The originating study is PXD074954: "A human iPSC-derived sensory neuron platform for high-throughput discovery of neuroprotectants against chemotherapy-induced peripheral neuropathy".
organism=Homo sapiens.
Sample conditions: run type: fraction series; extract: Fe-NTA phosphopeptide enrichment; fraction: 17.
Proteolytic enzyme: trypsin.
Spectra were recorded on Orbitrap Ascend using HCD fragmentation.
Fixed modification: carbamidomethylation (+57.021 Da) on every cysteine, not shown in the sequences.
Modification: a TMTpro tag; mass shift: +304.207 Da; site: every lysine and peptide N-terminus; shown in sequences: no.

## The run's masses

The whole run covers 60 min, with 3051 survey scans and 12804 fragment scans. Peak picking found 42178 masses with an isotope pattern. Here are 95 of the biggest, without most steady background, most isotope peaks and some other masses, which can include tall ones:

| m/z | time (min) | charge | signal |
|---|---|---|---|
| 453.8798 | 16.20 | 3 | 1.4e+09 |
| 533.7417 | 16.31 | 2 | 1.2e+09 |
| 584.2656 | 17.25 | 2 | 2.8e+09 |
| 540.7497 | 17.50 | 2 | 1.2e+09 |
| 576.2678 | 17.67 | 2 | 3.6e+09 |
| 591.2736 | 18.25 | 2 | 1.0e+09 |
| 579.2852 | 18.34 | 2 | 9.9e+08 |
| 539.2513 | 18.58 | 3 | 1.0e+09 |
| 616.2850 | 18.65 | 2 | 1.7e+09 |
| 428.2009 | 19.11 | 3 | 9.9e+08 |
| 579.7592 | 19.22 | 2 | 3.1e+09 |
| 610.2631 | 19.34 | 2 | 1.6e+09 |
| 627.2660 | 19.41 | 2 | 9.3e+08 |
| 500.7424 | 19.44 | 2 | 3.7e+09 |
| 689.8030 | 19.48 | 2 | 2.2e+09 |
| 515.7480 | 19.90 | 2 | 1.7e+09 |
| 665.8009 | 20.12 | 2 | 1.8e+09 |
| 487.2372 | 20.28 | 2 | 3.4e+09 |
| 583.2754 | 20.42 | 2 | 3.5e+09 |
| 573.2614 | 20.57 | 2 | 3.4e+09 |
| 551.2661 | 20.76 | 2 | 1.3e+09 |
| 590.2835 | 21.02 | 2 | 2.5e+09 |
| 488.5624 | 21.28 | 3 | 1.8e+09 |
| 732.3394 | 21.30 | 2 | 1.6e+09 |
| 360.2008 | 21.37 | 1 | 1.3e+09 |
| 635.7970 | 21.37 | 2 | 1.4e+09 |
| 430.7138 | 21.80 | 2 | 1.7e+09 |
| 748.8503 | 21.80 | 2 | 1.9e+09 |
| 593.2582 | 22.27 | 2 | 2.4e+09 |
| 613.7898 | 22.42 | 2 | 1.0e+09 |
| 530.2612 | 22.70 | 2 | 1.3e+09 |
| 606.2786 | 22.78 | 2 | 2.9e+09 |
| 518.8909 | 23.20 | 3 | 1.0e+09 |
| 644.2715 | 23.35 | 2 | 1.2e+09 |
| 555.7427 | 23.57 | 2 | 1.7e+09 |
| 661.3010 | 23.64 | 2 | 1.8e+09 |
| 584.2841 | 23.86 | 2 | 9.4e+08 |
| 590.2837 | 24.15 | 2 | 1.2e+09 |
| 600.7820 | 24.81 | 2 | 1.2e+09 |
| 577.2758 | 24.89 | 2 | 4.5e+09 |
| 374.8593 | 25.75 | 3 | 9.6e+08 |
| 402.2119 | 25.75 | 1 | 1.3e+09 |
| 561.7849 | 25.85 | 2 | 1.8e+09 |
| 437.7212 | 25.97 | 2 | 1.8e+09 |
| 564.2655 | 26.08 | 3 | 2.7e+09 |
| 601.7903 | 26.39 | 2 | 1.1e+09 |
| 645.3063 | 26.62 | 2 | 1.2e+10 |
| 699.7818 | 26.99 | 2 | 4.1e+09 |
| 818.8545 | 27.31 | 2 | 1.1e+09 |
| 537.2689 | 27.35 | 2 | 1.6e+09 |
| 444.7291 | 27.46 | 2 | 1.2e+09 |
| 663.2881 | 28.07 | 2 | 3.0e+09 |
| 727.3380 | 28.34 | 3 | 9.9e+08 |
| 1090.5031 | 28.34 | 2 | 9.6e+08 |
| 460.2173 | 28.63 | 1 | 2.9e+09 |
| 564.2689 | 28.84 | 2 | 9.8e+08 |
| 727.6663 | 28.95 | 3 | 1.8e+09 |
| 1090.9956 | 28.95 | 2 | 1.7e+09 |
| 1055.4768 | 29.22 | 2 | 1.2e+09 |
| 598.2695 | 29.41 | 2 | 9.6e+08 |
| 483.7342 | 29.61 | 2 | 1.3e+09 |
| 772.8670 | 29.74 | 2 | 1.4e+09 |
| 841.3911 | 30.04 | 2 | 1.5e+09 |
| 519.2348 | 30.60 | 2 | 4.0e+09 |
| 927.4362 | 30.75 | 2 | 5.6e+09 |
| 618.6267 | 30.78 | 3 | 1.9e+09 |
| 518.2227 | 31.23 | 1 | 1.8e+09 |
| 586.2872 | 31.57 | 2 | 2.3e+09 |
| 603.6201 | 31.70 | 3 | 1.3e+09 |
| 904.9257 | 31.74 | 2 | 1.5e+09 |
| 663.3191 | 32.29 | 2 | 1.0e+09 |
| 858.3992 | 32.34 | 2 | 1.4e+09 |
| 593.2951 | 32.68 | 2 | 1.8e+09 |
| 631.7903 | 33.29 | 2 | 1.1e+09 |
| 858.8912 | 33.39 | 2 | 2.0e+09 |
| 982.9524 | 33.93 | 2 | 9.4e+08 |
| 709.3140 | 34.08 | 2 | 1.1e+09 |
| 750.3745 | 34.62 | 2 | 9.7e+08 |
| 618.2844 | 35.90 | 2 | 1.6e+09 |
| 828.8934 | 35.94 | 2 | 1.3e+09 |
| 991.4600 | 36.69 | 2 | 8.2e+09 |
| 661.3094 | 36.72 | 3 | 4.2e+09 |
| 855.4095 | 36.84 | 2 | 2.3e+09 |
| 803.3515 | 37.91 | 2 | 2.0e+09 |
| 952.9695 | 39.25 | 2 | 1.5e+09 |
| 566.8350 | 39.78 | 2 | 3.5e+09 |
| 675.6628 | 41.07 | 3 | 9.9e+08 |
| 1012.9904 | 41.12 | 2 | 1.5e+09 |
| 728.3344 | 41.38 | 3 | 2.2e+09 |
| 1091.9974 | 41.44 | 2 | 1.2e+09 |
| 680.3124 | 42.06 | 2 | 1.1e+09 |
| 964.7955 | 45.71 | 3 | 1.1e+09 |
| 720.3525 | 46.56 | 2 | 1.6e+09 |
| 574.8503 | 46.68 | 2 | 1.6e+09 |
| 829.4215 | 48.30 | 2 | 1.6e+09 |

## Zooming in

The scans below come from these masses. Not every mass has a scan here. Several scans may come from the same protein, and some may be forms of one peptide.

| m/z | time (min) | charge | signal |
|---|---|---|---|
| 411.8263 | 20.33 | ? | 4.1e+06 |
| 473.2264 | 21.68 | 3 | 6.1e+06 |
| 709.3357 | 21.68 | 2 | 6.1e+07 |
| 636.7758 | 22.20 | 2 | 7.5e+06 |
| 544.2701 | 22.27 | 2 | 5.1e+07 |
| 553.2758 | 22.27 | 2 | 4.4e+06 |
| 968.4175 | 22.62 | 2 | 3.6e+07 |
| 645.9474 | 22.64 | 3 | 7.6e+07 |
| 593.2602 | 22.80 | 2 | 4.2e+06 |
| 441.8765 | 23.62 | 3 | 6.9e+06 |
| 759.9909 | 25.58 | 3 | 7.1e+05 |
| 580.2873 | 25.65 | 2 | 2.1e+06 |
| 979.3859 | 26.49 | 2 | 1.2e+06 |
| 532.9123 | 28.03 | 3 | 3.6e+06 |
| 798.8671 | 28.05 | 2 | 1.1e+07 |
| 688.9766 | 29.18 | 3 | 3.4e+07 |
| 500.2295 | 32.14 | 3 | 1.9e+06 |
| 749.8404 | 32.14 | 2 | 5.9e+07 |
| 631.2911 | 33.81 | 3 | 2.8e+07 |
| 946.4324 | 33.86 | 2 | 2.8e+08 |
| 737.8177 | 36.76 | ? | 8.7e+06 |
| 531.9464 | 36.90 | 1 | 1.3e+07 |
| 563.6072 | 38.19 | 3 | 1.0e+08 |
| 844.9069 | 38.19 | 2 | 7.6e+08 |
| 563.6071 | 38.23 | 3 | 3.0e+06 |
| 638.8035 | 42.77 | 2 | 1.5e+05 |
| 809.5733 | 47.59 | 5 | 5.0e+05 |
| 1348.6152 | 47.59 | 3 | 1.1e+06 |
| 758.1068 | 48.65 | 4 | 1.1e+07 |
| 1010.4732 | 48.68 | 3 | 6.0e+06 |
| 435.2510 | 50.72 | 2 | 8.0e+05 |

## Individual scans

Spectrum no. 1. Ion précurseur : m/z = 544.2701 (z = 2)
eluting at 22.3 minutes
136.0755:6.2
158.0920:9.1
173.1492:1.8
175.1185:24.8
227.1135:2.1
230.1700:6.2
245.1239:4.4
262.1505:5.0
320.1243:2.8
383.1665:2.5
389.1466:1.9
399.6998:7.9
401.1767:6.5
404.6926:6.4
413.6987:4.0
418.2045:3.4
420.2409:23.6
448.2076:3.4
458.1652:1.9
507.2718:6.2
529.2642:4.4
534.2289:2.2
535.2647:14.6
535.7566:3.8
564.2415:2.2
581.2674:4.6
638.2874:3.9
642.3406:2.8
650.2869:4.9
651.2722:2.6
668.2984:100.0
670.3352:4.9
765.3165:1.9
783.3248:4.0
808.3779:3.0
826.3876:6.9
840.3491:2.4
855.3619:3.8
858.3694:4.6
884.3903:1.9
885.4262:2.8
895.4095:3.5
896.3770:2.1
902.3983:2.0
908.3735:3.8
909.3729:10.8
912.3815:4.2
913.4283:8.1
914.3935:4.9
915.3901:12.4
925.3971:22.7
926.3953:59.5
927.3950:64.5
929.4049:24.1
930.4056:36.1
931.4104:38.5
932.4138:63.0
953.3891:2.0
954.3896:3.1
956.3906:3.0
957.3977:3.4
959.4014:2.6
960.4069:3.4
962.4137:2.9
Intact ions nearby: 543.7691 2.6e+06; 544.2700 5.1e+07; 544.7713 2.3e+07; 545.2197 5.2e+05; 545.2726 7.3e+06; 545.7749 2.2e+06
Hits:
1. DSYSS[-18.0106]SR (45%)
2. DSYS[-18.0106]SSR (45%)
Peak identities (best match): 175.1185: y1 | 262.1505: y2 | 418.2045: y4 | 581.2674: y5 | 668.2984: y6 | 420.2409: b1 | 507.2718: b2 | 670.3352: b3 | 826.3876: b5 | 913.4283: b6 | 158.0920: y1-17 | 245.1239: y2-17 | 401.1767: y4-17 | 564.2415: y5-17 | 650.2869: y6-18 | 651.2722: y6-17 | 808.3779: b5-18 | 895.4095: b6-18 | 642.3406: a3 | 885.4262: a6 | 535.2647: parent-18^2+ | 535.7566: parent-17^2+ | 320.1243: int YSS[-18.0106] | 136.0755: immonium Y

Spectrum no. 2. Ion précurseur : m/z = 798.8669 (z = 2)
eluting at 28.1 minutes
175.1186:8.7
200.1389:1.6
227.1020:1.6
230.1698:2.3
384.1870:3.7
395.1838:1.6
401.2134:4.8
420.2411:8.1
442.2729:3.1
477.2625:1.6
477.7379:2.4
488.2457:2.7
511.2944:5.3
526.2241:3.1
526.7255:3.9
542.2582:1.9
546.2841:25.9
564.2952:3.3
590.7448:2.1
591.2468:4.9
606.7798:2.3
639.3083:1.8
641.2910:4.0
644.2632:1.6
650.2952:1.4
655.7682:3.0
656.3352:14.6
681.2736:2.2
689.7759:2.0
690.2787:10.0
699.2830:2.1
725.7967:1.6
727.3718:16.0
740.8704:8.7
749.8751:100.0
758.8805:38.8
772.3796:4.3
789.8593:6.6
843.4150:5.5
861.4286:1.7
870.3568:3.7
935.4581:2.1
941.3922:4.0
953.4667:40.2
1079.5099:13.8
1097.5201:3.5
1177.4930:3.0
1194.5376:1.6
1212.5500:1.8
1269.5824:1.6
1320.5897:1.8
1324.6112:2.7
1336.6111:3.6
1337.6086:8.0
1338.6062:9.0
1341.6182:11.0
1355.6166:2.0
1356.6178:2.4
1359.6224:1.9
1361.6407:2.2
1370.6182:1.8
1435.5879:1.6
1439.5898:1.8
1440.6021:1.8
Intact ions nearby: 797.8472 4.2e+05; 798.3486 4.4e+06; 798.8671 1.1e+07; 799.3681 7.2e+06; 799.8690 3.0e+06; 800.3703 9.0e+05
Hits:
1. DGS[+79.9663]PEAPASPER (99%)
Peak identities: 175.1186: y1 | 401.2134: y3 | 488.2457: y4 | 656.3352: y6 | 727.3718: y7 | 953.4667: y9 | 1177.4930: y11 | 420.2411: b1 | 477.2625: b2 | 644.2632: b3 | 870.3568: b5 | 941.3922: b6 | 384.1870: y3-17 | 542.2582: y5-17 | 639.3083: y6-17 | 935.4581: y9-18 | 1079.5099: y11-98 | 546.2841: b3-98 | 772.3796: b5-98 | 843.4150: b6-98 | 749.8751: parent-98^2+ | 789.8593: parent-18^2+ | 227.1020: int PE

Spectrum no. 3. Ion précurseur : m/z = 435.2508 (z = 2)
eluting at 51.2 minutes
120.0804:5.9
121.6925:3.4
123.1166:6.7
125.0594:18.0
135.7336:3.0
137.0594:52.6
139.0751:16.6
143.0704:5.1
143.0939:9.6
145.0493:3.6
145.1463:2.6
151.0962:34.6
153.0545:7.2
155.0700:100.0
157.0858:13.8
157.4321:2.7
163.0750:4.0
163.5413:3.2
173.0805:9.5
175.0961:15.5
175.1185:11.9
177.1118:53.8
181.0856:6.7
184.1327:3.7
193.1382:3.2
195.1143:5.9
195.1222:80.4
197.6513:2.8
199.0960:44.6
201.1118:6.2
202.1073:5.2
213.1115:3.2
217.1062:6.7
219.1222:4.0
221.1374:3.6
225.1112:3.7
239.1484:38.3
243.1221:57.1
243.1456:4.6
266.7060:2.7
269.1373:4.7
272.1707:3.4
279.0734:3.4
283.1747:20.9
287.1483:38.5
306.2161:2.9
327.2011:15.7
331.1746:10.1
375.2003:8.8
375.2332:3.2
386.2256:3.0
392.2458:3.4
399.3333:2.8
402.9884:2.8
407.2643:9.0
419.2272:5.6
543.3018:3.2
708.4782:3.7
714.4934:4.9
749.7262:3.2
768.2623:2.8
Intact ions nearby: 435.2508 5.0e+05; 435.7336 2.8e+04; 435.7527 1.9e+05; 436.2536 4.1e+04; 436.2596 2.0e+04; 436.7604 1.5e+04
Hits: no reliable match

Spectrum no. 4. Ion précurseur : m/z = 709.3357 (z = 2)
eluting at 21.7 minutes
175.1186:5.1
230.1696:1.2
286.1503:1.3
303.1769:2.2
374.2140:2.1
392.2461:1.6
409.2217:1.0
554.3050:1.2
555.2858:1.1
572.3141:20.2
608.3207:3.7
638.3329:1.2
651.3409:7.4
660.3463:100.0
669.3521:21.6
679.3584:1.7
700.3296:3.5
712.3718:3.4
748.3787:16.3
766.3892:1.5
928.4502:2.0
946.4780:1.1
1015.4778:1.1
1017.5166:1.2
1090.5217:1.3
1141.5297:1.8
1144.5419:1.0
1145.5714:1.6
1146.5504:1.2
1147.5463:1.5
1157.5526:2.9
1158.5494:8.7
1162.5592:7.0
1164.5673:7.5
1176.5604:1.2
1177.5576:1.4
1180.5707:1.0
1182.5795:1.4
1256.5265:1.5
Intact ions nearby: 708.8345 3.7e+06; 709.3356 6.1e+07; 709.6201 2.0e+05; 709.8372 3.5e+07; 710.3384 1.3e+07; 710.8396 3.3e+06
Hits:
1. SSEAS[+79.9663]PTAQR (99%)
Peak identities: 175.1186: y1 | 303.1769: y2 | 374.2140: y3 | 572.3141: y5 | 392.2461: b1 | 608.3207: b3 | 679.3584: b4 | 286.1503: y2-17 | 554.3050: y5-18 | 555.2858: y5-17 | 712.3718: y7-98 | 928.4502: y9-98 | 748.3787: b5-98 | 946.4780: b7-98 | 1017.5166: b8-98 | 1145.5714: b9-98 | 660.3463: parent-98^2+ | 700.3296: parent-18^2+

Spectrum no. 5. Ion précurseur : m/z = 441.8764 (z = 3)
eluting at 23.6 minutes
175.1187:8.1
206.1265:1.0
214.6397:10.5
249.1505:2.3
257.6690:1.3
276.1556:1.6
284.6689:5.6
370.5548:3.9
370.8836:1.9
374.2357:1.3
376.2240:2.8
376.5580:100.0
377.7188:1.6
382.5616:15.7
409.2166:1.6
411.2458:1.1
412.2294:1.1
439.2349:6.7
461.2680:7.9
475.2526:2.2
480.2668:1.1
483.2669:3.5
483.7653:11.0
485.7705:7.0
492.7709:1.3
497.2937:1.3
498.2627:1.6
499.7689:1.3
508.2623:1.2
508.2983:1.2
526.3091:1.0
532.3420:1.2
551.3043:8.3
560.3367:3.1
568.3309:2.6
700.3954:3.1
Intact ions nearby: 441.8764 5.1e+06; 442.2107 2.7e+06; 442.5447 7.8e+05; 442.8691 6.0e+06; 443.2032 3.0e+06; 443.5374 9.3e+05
Hits:
1. S[+79.9663]SVAS[+79.9663]PRR (90%)
2. SS[+79.9663]VAS[+79.9663]PRR (10%)
Peak identities (best match): 175.1187: y1 | 214.6397: y3^2+ | 411.2458: y3-17 | 206.1265: y3-17^2+ | 497.2937: y4-98 | 249.1505: y4-98^2+ | 568.3309: y5-98 | 284.6689: y5-98^2+ | 377.7188: y7-98^2+ | 461.2680: b2-98 | 560.3367: b3-98 | 409.2166: parent-98^3+

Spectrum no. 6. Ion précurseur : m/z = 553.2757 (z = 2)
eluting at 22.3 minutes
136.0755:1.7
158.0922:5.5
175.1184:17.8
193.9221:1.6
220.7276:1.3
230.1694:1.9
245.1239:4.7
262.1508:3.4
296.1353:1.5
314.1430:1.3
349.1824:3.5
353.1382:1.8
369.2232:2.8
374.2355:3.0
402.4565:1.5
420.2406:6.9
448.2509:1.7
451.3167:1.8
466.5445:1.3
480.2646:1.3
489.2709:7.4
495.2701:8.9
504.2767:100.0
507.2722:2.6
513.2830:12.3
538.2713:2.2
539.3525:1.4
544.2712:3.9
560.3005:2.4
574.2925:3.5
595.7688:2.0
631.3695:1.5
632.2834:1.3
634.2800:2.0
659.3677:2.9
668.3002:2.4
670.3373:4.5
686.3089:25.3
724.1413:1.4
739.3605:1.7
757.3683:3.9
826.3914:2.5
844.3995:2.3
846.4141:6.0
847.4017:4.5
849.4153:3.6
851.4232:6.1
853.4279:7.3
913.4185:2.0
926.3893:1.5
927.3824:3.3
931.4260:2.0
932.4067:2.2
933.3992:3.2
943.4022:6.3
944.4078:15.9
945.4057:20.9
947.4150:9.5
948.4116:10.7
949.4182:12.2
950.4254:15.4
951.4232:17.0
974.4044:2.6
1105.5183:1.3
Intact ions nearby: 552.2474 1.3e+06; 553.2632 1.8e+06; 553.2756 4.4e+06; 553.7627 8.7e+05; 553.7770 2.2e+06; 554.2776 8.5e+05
Hits:
1. DSYSSSR (99%)
Peak identities: 175.1184: y1 | 262.1508: y2 | 349.1824: y3 | 686.3089: y6 | 420.2406: b1 | 507.2722: b2 | 670.3373: b3 | 757.3683: b4 | 844.3995: b5 | 931.4260: b6 | 158.0922: y1-17 | 245.1239: y2-17 | 668.3002: y6-18 | 739.3605: b4-18 | 826.3914: b5-18 | 913.4185: b6-18 | 544.2712: parent-18^2+ | 136.0755: immonium Y

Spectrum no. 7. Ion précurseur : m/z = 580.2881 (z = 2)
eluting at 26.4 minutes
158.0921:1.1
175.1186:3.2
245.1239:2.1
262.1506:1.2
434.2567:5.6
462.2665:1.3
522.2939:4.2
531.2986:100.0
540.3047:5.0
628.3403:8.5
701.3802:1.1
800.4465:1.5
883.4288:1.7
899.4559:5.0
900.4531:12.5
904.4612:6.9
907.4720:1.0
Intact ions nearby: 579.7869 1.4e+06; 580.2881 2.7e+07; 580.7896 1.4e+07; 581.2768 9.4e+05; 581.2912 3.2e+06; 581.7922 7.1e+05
Hits:
1. EPS[+79.9663]TVSR (98%)
Peak identities: 175.1186: y1 | 262.1506: y2 | 462.2665: y4 | 434.2567: b1 | 158.0921: y1-17 | 245.1239: y2-17 | 628.3403: y6-98 | 701.3802: b4-98 | 800.4465: b5-98 | 531.2986: parent-98^2+

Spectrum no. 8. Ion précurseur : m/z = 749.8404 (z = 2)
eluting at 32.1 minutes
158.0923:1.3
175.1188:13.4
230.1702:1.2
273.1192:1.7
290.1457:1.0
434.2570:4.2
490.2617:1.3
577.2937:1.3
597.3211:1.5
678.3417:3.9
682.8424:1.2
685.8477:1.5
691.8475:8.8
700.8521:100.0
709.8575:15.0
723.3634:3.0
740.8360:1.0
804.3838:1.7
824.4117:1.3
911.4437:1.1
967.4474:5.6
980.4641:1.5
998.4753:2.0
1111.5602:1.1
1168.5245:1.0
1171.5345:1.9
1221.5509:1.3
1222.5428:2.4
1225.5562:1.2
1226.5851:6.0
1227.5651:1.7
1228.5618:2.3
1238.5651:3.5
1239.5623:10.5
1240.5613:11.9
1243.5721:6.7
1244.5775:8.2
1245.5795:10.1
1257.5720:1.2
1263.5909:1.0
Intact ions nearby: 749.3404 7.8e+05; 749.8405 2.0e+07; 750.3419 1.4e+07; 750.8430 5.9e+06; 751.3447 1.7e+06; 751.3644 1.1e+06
Hits:
1. EYGS[+79.9663]TSSIDR (98%)
Peak identities: 175.1188: y1 | 290.1457: y2 | 490.2617: y4 | 577.2937: y5 | 678.3417: y6 | 434.2570: b1 | 597.3211: b2 | 158.0923: y1-17 | 273.1192: y2-17 | 804.3838: y8-98 | 967.4474: y9-98 | 723.3634: b4-98 | 824.4117: b5-98 | 911.4437: b6-98 | 998.4753: b7-98 | 1111.5602: b8-98 | 1226.5851: b9-98 | 700.8521: parent-98^2+ | 740.8360: parent-18^2+

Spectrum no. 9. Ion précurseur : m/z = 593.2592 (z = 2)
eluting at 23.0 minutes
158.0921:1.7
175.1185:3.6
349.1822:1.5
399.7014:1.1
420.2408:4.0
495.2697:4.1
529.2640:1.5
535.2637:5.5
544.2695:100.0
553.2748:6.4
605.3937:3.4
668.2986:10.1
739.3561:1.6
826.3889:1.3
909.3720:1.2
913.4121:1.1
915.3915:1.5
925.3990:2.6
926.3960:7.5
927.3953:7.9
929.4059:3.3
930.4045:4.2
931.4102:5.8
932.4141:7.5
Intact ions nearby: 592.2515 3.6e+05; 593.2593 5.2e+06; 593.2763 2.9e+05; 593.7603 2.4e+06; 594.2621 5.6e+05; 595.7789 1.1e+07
Compared with scan 6, the neutral mass is about 79.97 Da heavier. Shared peaks include scan 6's b1, y1 and y3.
Hits:
1. DSYS[+79.9663]SSR (60%)
2. DS[+79.9663]YSSSR (35%)
Peak identities (best match): 175.1185: y1 | 349.1822: y3 | 420.2408: b1 | 158.0921: y1-17 | 668.2986: y6-98 | 739.3561: b4-98 | 826.3889: b5-98 | 913.4121: b6-98 | 544.2695: parent-98^2+

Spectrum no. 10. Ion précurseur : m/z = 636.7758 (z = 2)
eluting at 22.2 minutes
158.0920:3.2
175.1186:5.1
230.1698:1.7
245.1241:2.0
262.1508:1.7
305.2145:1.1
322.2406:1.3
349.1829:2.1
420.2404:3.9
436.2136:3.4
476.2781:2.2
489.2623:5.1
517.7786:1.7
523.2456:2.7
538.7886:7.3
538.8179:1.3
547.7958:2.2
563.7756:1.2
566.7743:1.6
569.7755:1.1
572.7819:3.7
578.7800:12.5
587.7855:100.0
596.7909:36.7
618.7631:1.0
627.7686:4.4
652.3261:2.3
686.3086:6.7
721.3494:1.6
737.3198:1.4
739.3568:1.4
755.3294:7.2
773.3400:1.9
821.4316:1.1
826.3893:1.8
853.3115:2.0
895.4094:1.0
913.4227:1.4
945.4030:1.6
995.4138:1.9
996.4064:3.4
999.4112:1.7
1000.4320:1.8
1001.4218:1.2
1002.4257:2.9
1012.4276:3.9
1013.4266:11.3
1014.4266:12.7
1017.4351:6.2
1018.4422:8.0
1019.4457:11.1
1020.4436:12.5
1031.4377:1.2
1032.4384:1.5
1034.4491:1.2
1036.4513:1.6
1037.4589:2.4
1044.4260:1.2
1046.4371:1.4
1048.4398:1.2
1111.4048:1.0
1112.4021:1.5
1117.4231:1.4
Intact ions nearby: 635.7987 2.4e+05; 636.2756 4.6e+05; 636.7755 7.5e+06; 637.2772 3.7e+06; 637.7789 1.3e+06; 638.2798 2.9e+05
Hits:
1. DS[+79.9663]YSSSSR (99%)
Peak identities: 175.1186: y1 | 262.1508: y2 | 349.1829: y3 | 436.2136: y4 | 523.2456: y5 | 686.3086: y6 | 853.3115: y7 | 420.2404: b1 | 158.0920: y1-17 | 245.1241: y2-17 | 755.3294: y7-98 | 489.2623: b2-98 | 652.3261: b3-98 | 739.3568: b4-98 | 826.3893: b5-98 | 913.4227: b6-98 | 587.7855: parent-98^2+ | 627.7686: parent-18^2+ | 305.2145: intact tag

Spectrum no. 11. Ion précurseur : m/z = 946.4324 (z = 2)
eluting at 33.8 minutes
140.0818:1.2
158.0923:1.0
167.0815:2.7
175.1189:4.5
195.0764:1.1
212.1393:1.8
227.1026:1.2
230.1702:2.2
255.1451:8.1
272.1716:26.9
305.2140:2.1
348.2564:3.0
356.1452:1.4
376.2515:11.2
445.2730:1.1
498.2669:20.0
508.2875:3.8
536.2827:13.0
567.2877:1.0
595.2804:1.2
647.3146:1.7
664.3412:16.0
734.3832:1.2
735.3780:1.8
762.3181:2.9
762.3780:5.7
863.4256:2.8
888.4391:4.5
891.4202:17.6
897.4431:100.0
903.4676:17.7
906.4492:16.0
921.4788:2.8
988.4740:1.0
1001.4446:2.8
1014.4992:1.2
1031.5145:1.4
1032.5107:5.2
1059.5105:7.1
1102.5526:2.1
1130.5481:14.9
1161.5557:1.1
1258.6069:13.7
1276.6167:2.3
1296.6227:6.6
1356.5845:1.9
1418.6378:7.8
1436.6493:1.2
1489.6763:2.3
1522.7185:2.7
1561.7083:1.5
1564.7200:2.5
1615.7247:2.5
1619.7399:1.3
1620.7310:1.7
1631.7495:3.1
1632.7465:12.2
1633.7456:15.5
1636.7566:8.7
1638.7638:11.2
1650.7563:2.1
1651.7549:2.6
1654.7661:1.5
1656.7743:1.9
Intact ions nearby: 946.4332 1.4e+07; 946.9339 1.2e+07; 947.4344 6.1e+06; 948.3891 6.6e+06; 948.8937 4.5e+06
Hits:
1. ACPEEPAAPS[+79.9663]PEPR (99%)
Peak identities: 175.1189: y1 | 272.1716: y2 | 498.2669: y4 | 762.3181: y6 | 1001.4446: y9 | 1356.5845: y12 | 376.2515: b1 | 536.2827: b2 | 762.3780: b4 | 891.4202: b5 | 988.4740: b6 | 1059.5105: b7 | 1130.5481: b8 | 158.0923: y1-17 | 255.1451: y2-17 | 567.2877: y5-98 | 664.3412: y6-98 | 735.3780: y7-98 | 903.4676: y9-98 | 1032.5107: y10-98 | 1161.5557: y11-98 | 1258.6069: y12-98 | 1418.6378: y13-98 | 1296.6227: b10-98 | 1522.7185: b12-98 | 348.2564: a1 | 508.2875: a2 | 734.3832: a4 | 863.4256: a5 | 1031.5145: a7 | 1102.5526: a8 | 897.4431: parent-98^2+ | 227.1026: int PE | 356.1452: int PEE | 305.2140: intact tag

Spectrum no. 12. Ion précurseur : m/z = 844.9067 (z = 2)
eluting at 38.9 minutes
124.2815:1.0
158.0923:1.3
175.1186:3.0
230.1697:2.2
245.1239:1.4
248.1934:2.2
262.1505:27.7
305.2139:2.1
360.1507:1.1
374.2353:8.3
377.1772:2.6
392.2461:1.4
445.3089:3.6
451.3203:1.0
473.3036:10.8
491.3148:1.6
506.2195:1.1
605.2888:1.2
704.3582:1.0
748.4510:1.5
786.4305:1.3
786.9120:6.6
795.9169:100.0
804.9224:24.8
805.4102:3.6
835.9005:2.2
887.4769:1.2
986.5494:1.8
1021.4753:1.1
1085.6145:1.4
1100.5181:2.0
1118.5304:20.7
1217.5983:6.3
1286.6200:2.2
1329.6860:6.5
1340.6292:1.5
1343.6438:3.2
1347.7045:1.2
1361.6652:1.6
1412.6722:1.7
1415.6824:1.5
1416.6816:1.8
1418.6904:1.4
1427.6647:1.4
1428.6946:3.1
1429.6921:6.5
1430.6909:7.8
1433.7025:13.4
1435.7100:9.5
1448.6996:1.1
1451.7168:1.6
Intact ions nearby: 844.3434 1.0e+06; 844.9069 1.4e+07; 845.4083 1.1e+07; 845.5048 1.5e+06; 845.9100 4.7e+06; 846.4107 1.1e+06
Hits:
1. S[+79.9663]VPSETVVEDSR (99%)
Peak identities: 175.1186: y1 | 262.1505: y2 | 377.1772: y3 | 506.2195: y4 | 605.2888: y5 | 704.3582: y6 | 805.4102: y7 | 1021.4753: y9 | 1118.5304: y10 | 1217.5983: y11 | 1427.6647: b10 | 158.0923: y1-17 | 245.1239: y2-17 | 360.1507: y3-17 | 1100.5181: y10-18 | 473.3036: b2-98 | 786.4305: b5-98 | 887.4769: b6-98 | 986.5494: b7-98 | 1085.6145: b8-98 | 1329.6860: b10-98 | 795.9169: parent-98^2+ | 835.9005: parent-18^2+ | 305.2139: intact tag

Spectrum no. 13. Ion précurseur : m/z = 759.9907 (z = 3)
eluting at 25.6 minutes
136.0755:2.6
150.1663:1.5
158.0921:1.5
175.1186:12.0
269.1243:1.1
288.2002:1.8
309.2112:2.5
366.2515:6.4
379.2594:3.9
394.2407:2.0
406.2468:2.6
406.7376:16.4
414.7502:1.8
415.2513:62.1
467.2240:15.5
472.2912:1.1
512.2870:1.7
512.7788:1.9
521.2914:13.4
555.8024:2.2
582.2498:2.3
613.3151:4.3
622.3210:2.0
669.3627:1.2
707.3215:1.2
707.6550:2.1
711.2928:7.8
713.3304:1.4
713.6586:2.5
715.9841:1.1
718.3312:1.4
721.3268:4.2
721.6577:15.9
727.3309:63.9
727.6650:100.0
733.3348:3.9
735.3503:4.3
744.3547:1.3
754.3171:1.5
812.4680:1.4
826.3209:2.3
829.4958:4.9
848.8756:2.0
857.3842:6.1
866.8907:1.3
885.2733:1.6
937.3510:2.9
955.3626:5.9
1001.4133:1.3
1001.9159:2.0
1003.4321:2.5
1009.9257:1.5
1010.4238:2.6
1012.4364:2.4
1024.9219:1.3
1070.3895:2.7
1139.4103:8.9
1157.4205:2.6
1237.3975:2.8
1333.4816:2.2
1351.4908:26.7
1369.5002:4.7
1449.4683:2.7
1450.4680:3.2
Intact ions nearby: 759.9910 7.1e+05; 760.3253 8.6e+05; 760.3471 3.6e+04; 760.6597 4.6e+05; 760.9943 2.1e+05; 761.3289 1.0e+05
Hits:
1. RRPDPDS[+79.9663]DEDEDYER (99%)
Peak identities: 175.1186: y1 | 467.2240: y3 | 582.2498: y4 | 711.2928: y5 | 826.3209: y6 | 955.3626: y7 | 1070.3895: y8 | 1237.3975: y9 | 1449.4683: y11 | 309.2112: b2^2+ | 829.4958: b4 | 415.2513: b4^2+ | 521.2914: b6^2+ | 158.0921: y1-17 | 937.3510: y7-18 | 1139.4103: y9-98 | 1351.4908: y11-98 | 812.4680: b4-17 | 406.2468: b4-18^2+ | 406.7376: b4-17^2+ | 512.2870: b6-18^2+ | 512.7788: b6-17^2+ | 555.8024: b7-98^2+ | 613.3151: b8-98^2+ | 735.3503: b10-98^2+ | 857.3842: b12-98^2+ | 1003.4321: b14-98^2+ | 727.3309: parent-98^3+ | 754.3171: parent-17^3+ | 136.0755: immonium Y | 727.6650: parent-98^3+ isotope | 1450.4680: y11 isotope

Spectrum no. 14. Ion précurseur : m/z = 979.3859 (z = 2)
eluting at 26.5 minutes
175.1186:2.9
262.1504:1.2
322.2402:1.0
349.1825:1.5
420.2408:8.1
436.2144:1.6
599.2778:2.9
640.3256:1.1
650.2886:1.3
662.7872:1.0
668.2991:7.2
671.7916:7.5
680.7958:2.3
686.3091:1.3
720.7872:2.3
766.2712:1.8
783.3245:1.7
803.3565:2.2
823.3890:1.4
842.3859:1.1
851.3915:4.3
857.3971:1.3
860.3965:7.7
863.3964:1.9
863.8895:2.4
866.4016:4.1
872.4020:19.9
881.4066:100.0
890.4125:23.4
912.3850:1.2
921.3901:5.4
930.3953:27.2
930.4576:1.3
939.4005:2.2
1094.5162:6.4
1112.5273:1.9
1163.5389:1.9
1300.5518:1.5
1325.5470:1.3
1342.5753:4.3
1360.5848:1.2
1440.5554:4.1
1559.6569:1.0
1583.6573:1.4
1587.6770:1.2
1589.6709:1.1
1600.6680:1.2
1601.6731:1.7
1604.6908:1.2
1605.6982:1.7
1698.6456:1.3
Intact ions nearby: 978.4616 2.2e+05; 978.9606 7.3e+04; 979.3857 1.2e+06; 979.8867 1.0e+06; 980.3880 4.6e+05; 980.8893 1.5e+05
Compared with scan 6, this peptide measures about 852.22 Da heavier. The peaks in common include that scan's b1, y1, y2 and y3.
Hits:
1. DGYGGS[+79.9663]RDS[+79.9663]YSSSR (98%)
Peak identities: 175.1186: y1 | 262.1504: y2 | 349.1825: y3 | 436.2144: y4 | 599.2778: y5 | 766.2712: y6 | 420.2408: b1 | 640.3256: b3 | 668.2991: y6-98 | 783.3245: y7-98 | 1440.5554: y13-98 | 823.3890: b6-98 | 1094.5162: b8-98 | 930.3953: parent-98^2+

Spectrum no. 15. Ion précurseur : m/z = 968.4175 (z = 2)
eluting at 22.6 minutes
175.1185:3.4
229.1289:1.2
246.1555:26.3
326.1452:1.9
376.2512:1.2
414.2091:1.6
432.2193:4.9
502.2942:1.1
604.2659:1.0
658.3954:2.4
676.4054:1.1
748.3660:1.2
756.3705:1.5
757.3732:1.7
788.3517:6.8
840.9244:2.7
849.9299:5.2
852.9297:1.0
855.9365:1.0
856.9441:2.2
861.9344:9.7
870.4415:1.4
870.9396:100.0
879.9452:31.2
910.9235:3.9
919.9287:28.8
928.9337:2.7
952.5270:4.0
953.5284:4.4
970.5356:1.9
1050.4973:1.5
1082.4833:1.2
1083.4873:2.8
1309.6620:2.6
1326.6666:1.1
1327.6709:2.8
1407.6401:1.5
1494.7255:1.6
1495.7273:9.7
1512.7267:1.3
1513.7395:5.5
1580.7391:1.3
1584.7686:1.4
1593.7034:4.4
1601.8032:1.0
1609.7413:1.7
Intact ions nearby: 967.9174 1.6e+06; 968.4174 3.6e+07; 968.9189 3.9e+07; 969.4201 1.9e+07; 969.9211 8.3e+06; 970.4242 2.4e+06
Hits:
1. AGS[+79.9663]RPQS[+79.9663]PSGDADAR (95%)
Peak identities: 175.1185: y1 | 246.1555: y2 | 432.2193: y4 | 604.2659: y6 | 788.3517: y8 | 376.2512: b1 | 756.3705: b4 | 229.1289: y2-17 | 414.2091: y4-18 | 1082.4833: y11-98 | 502.2942: b3-98 | 658.3954: b4-98 | 1050.4973: b7-98

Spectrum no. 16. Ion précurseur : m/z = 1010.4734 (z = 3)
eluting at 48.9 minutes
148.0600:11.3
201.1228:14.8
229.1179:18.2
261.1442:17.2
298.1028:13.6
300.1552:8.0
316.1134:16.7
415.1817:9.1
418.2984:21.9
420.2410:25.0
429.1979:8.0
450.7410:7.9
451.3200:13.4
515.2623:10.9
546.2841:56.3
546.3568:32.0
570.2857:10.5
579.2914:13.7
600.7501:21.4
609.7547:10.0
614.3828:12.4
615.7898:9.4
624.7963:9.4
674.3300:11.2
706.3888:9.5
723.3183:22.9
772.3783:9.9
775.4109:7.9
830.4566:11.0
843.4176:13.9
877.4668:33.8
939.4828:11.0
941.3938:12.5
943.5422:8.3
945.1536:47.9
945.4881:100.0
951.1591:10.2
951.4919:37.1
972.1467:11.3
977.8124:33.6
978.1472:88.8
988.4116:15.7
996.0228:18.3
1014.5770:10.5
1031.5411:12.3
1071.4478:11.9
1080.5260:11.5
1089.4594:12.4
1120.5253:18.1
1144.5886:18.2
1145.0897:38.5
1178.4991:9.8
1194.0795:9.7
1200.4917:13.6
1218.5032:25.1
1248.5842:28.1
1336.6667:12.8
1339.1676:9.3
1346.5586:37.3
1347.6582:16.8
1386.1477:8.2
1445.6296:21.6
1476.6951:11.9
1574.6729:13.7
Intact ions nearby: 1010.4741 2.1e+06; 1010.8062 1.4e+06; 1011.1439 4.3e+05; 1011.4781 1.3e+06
Hits:
1. DGS[+79.9663]PEAPAS[+79.9663]PEREEVALSEYK (99%)
Peak identities: 451.3200: y1 | 614.3828: y2 | 830.4566: y4 | 943.5422: y5 | 1014.5770: y6 | 877.4668: y12^2+ | 1080.5260: y16^2+ | 420.2410: b1 | 941.3938: b6 | 996.0228: y15-98^2+ | 1031.5411: y16-98^2+ | 1144.5886: y18-98^2+ | 546.2841: b3-98 | 772.3783: b5-98 | 843.4176: b6-98 | 1178.4991: b9-98 | 977.8124: parent-98^3+ | 300.1552: int EVA | 429.1979: int EEVA | 978.1472: parent-98^3+ isotope | 1145.0897: y18-98^2+ isotope

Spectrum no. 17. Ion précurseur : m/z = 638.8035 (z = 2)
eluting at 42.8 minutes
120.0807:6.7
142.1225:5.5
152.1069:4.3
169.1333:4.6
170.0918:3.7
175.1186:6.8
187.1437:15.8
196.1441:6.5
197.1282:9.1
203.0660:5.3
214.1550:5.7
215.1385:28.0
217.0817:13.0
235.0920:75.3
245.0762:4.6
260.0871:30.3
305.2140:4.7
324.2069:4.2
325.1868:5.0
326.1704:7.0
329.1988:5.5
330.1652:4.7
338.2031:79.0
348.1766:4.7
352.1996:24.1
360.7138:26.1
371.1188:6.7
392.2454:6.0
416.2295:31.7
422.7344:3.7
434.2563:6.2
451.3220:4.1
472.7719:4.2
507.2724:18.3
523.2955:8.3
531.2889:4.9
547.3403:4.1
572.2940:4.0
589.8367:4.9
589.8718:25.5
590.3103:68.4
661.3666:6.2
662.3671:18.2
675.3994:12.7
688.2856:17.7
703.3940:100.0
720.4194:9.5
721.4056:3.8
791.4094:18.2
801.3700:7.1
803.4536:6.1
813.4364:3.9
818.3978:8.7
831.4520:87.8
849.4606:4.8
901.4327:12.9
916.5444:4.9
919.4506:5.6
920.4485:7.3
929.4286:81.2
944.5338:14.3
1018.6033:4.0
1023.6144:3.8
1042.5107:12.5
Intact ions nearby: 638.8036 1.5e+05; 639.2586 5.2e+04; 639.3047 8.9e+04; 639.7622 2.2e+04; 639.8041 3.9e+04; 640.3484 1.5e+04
Hits:
1. SDT[+79.9663]LQITD (99%)
Peak identities: 235.0920: y2 | 348.1766: y3 | 392.2454: b1 | 507.2724: b2 | 688.2856: b3 | 801.3700: b4 | 929.4286: b5 | 1042.5107: b6 | 217.0817: y2-18 | 330.1652: y3-18 | 572.2940: y5-17 | 590.3103: b3-98 | 703.3940: b4-98 | 831.4520: b5-98 | 944.5338: b6-98 | 901.4327: a5 | 187.1437: int IT-28 | 197.1282: int IT-18 | 215.1385: int IT | 305.2140: intact tag

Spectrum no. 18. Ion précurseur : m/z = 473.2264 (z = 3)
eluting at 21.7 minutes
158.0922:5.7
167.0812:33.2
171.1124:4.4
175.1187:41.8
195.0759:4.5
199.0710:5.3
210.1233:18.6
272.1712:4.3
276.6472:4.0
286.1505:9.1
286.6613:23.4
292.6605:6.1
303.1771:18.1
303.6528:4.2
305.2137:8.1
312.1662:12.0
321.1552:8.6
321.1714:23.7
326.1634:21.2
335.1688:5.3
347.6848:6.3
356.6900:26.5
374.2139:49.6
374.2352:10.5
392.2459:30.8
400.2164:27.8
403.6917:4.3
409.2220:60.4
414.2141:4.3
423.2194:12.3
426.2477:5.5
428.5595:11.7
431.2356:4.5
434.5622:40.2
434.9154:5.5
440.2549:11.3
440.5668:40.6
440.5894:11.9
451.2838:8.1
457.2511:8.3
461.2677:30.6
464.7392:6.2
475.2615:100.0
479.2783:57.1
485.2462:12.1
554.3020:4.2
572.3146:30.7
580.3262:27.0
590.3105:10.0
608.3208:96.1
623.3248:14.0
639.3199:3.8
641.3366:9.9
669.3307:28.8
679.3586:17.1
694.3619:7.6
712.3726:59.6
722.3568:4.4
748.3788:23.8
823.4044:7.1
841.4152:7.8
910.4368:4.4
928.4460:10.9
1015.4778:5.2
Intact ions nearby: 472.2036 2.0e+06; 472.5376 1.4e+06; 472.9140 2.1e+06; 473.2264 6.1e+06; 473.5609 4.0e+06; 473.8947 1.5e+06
Same neutral mass as scan 4, in a different charge state and at about the same time. Recurring here: that scan's b1, b3, b4, y1, y2, y3 and y5.
Hits:
1. SSEAS[+79.9663]PTAQR (99%)
Peak identities: 175.1187: y1 | 303.1771: y2 | 374.2139: y3 | 475.2615: y4 | 572.3146: y5 | 286.6613: y5^2+ | 392.2459: b1 | 479.2783: b2 | 608.3208: b3 | 679.3586: b4 | 158.0922: y1-17 | 286.1505: y2-17 | 457.2511: y4-18 | 554.3020: y5-18 | 641.3366: y6-98 | 321.1714: y6-98^2+ | 712.3726: y7-98 | 356.6900: y7-98^2+ | 841.4152: y8-98 | 928.4460: y9-98 | 461.2677: b2-18 | 590.3105: b3-18 | 748.3788: b5-98 | 451.2838: a2 | 580.3262: a3 | 440.5668: parent-98^3+ | 305.2137: intact tag

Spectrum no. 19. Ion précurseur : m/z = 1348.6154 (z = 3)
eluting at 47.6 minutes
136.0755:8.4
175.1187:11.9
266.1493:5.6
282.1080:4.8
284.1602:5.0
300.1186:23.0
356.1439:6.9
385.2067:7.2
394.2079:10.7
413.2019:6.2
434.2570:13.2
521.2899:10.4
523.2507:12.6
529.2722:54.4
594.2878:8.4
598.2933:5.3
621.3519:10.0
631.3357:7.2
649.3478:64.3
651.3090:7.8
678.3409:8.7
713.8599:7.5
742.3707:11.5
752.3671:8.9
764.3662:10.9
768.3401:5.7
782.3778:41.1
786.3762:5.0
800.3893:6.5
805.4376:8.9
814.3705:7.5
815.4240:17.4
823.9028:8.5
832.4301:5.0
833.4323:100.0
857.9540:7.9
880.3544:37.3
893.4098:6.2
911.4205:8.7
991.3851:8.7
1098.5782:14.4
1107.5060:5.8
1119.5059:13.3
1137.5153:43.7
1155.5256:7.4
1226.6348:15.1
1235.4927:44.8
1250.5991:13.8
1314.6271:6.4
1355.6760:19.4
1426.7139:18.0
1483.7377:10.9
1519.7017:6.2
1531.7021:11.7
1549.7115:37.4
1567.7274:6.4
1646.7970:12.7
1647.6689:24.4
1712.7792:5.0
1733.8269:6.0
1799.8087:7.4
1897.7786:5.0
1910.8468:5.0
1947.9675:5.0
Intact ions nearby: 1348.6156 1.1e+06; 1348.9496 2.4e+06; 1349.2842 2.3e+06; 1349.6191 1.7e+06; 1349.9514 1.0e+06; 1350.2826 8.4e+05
Hits:
1. ESQPSPPAQEAGYSTLAQSYPSDLPEEPSS[+79.9663]PQER (98%)
Peak identities: 175.1187: y1 | 529.2722: y4 | 880.3544: y7 | 1235.4927: y10 | 1897.7786: y16 | 434.2570: b1 | 521.2899: b2 | 649.3478: b3 | 833.4323: b5 | 1098.5782: b8 | 1226.6348: b9 | 1355.6760: b10 | 1426.7139: b11 | 1483.7377: b12 | 1646.7970: b13 | 1733.8269: b14 | 1947.9675: b16 | 598.2933: y5-98 | 782.3778: y7-98 | 911.4205: y8-98 | 991.3851: y8-18 | 1137.5153: y10-98 | 1250.5991: y11-98 | 1549.7115: y14-98 | 1712.7792: y15-98 | 1799.8087: y16-98 | 631.3357: b3-18 | 815.4240: b5-18 | 621.3519: a3 | 805.4376: a5 | 266.1493: int PPA | 282.1080: int PSD-18 | 300.1186: int PSD | 356.1439: int PEE | 394.2079: int PPAQ | 413.2019: int PSDL | 523.2507: int PPAQE | 594.2878: int PPAQEA | 136.0755: immonium Y

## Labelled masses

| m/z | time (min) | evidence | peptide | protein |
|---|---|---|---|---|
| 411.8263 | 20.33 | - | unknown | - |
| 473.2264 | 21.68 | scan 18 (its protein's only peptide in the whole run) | SSEAS[+79.9663]PTAQR | BRAP (rests on one peptide) |
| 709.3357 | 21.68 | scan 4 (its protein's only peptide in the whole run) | SSEAS[+79.9663]PTAQR | BRAP (rests on one peptide) |
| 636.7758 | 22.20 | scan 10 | DS[+79.9663]YSSSSR | RBMX (or a close relative) |
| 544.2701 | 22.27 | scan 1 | DSYSS[-18.0106]SR (site uncertain) | RBMX (or a close relative) |
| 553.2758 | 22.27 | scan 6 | DSYSSSR | RBMX (or a close relative) |
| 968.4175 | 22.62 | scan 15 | AGS[+79.9663]RPQS[+79.9663]PSGDADAR | KBTBD11 |
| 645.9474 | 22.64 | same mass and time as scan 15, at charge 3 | AGS[+79.9663]RPQS[+79.9663]PSGDADAR | KBTBD11 |
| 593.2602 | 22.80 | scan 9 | DSYS[+79.9663]SSR (site uncertain) | RBMX (or a close relative) |
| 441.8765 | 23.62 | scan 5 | S[+79.9663]SVAS[+79.9663]PRR (site uncertain) | MAP2 |
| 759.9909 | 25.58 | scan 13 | RRPDPDS[+79.9663]DEDEDYER | RBM17 |
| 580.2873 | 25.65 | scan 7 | EPS[+79.9663]TVSR | MAP2 |
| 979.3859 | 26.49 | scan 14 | DGYGGS[+79.9663]RDS[+79.9663]YSSSR | RBMX (or a close relative) |
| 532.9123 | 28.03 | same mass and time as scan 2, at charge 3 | DGS[+79.9663]PEAPASPER | MAP2 |
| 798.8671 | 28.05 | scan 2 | DGS[+79.9663]PEAPASPER | MAP2 |
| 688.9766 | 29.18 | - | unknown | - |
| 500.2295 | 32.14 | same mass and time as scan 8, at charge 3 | EYGS[+79.9663]TSSIDR | SIPA1L2 |
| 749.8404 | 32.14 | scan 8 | EYGS[+79.9663]TSSIDR | SIPA1L2 |
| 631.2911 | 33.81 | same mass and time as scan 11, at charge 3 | ACPEEPAAPS[+79.9663]PEPR | KBTBD11 |
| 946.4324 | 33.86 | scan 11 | ACPEEPAAPS[+79.9663]PEPR | KBTBD11 |
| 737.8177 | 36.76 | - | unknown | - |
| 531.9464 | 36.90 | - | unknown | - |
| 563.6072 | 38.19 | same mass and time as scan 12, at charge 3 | S[+79.9663]VPSETVVEDSR | MAP2 |
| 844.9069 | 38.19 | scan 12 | S[+79.9663]VPSETVVEDSR | MAP2 |
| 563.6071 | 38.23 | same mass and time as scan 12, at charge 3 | S[+79.9663]VPSETVVEDSR | MAP2 |
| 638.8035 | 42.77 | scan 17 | SDT[+79.9663]LQITD | MAP2 |
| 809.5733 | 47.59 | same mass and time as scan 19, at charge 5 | ESQPSPPAQEAGYSTLAQSYPSDLPEEPSS[+79.9663]PQER | MAP2 |
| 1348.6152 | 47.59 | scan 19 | ESQPSPPAQEAGYSTLAQSYPSDLPEEPSS[+79.9663]PQER | MAP2 |
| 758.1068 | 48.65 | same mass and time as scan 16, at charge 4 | DGS[+79.9663]PEAPAS[+79.9663]PEREEVALSEYK | MAP2 |
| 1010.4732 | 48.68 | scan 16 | DGS[+79.9663]PEAPAS[+79.9663]PEREEVALSEYK | MAP2 |
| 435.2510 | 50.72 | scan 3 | unknown | - |

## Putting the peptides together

- Scans 1, 6, 9, 10 and 14: 3 peptides of RNA-binding motif protein, X chromosome (RBMX, P38159). These scans cover residues 318-331 and 362-369 of its 391 residues. Each could also come from a close relative.
- Scans 2, 5, 7, 12, 16, 17 and 19: 7 peptides of Microtubule-associated protein 2 (MAP2, P11137). These scans cover residues 625-658, 833-844, 1252-1259, 1345-1365, 1449-1455 and 1786-1793 of its 1827 residues.
- Scans 11 and 15: 2 peptides of Kelch repeat and BTB domain-containing protein 11 (KBTBD11, O94819). These scans cover residues 98-111 and 308-322 of its 623 residues.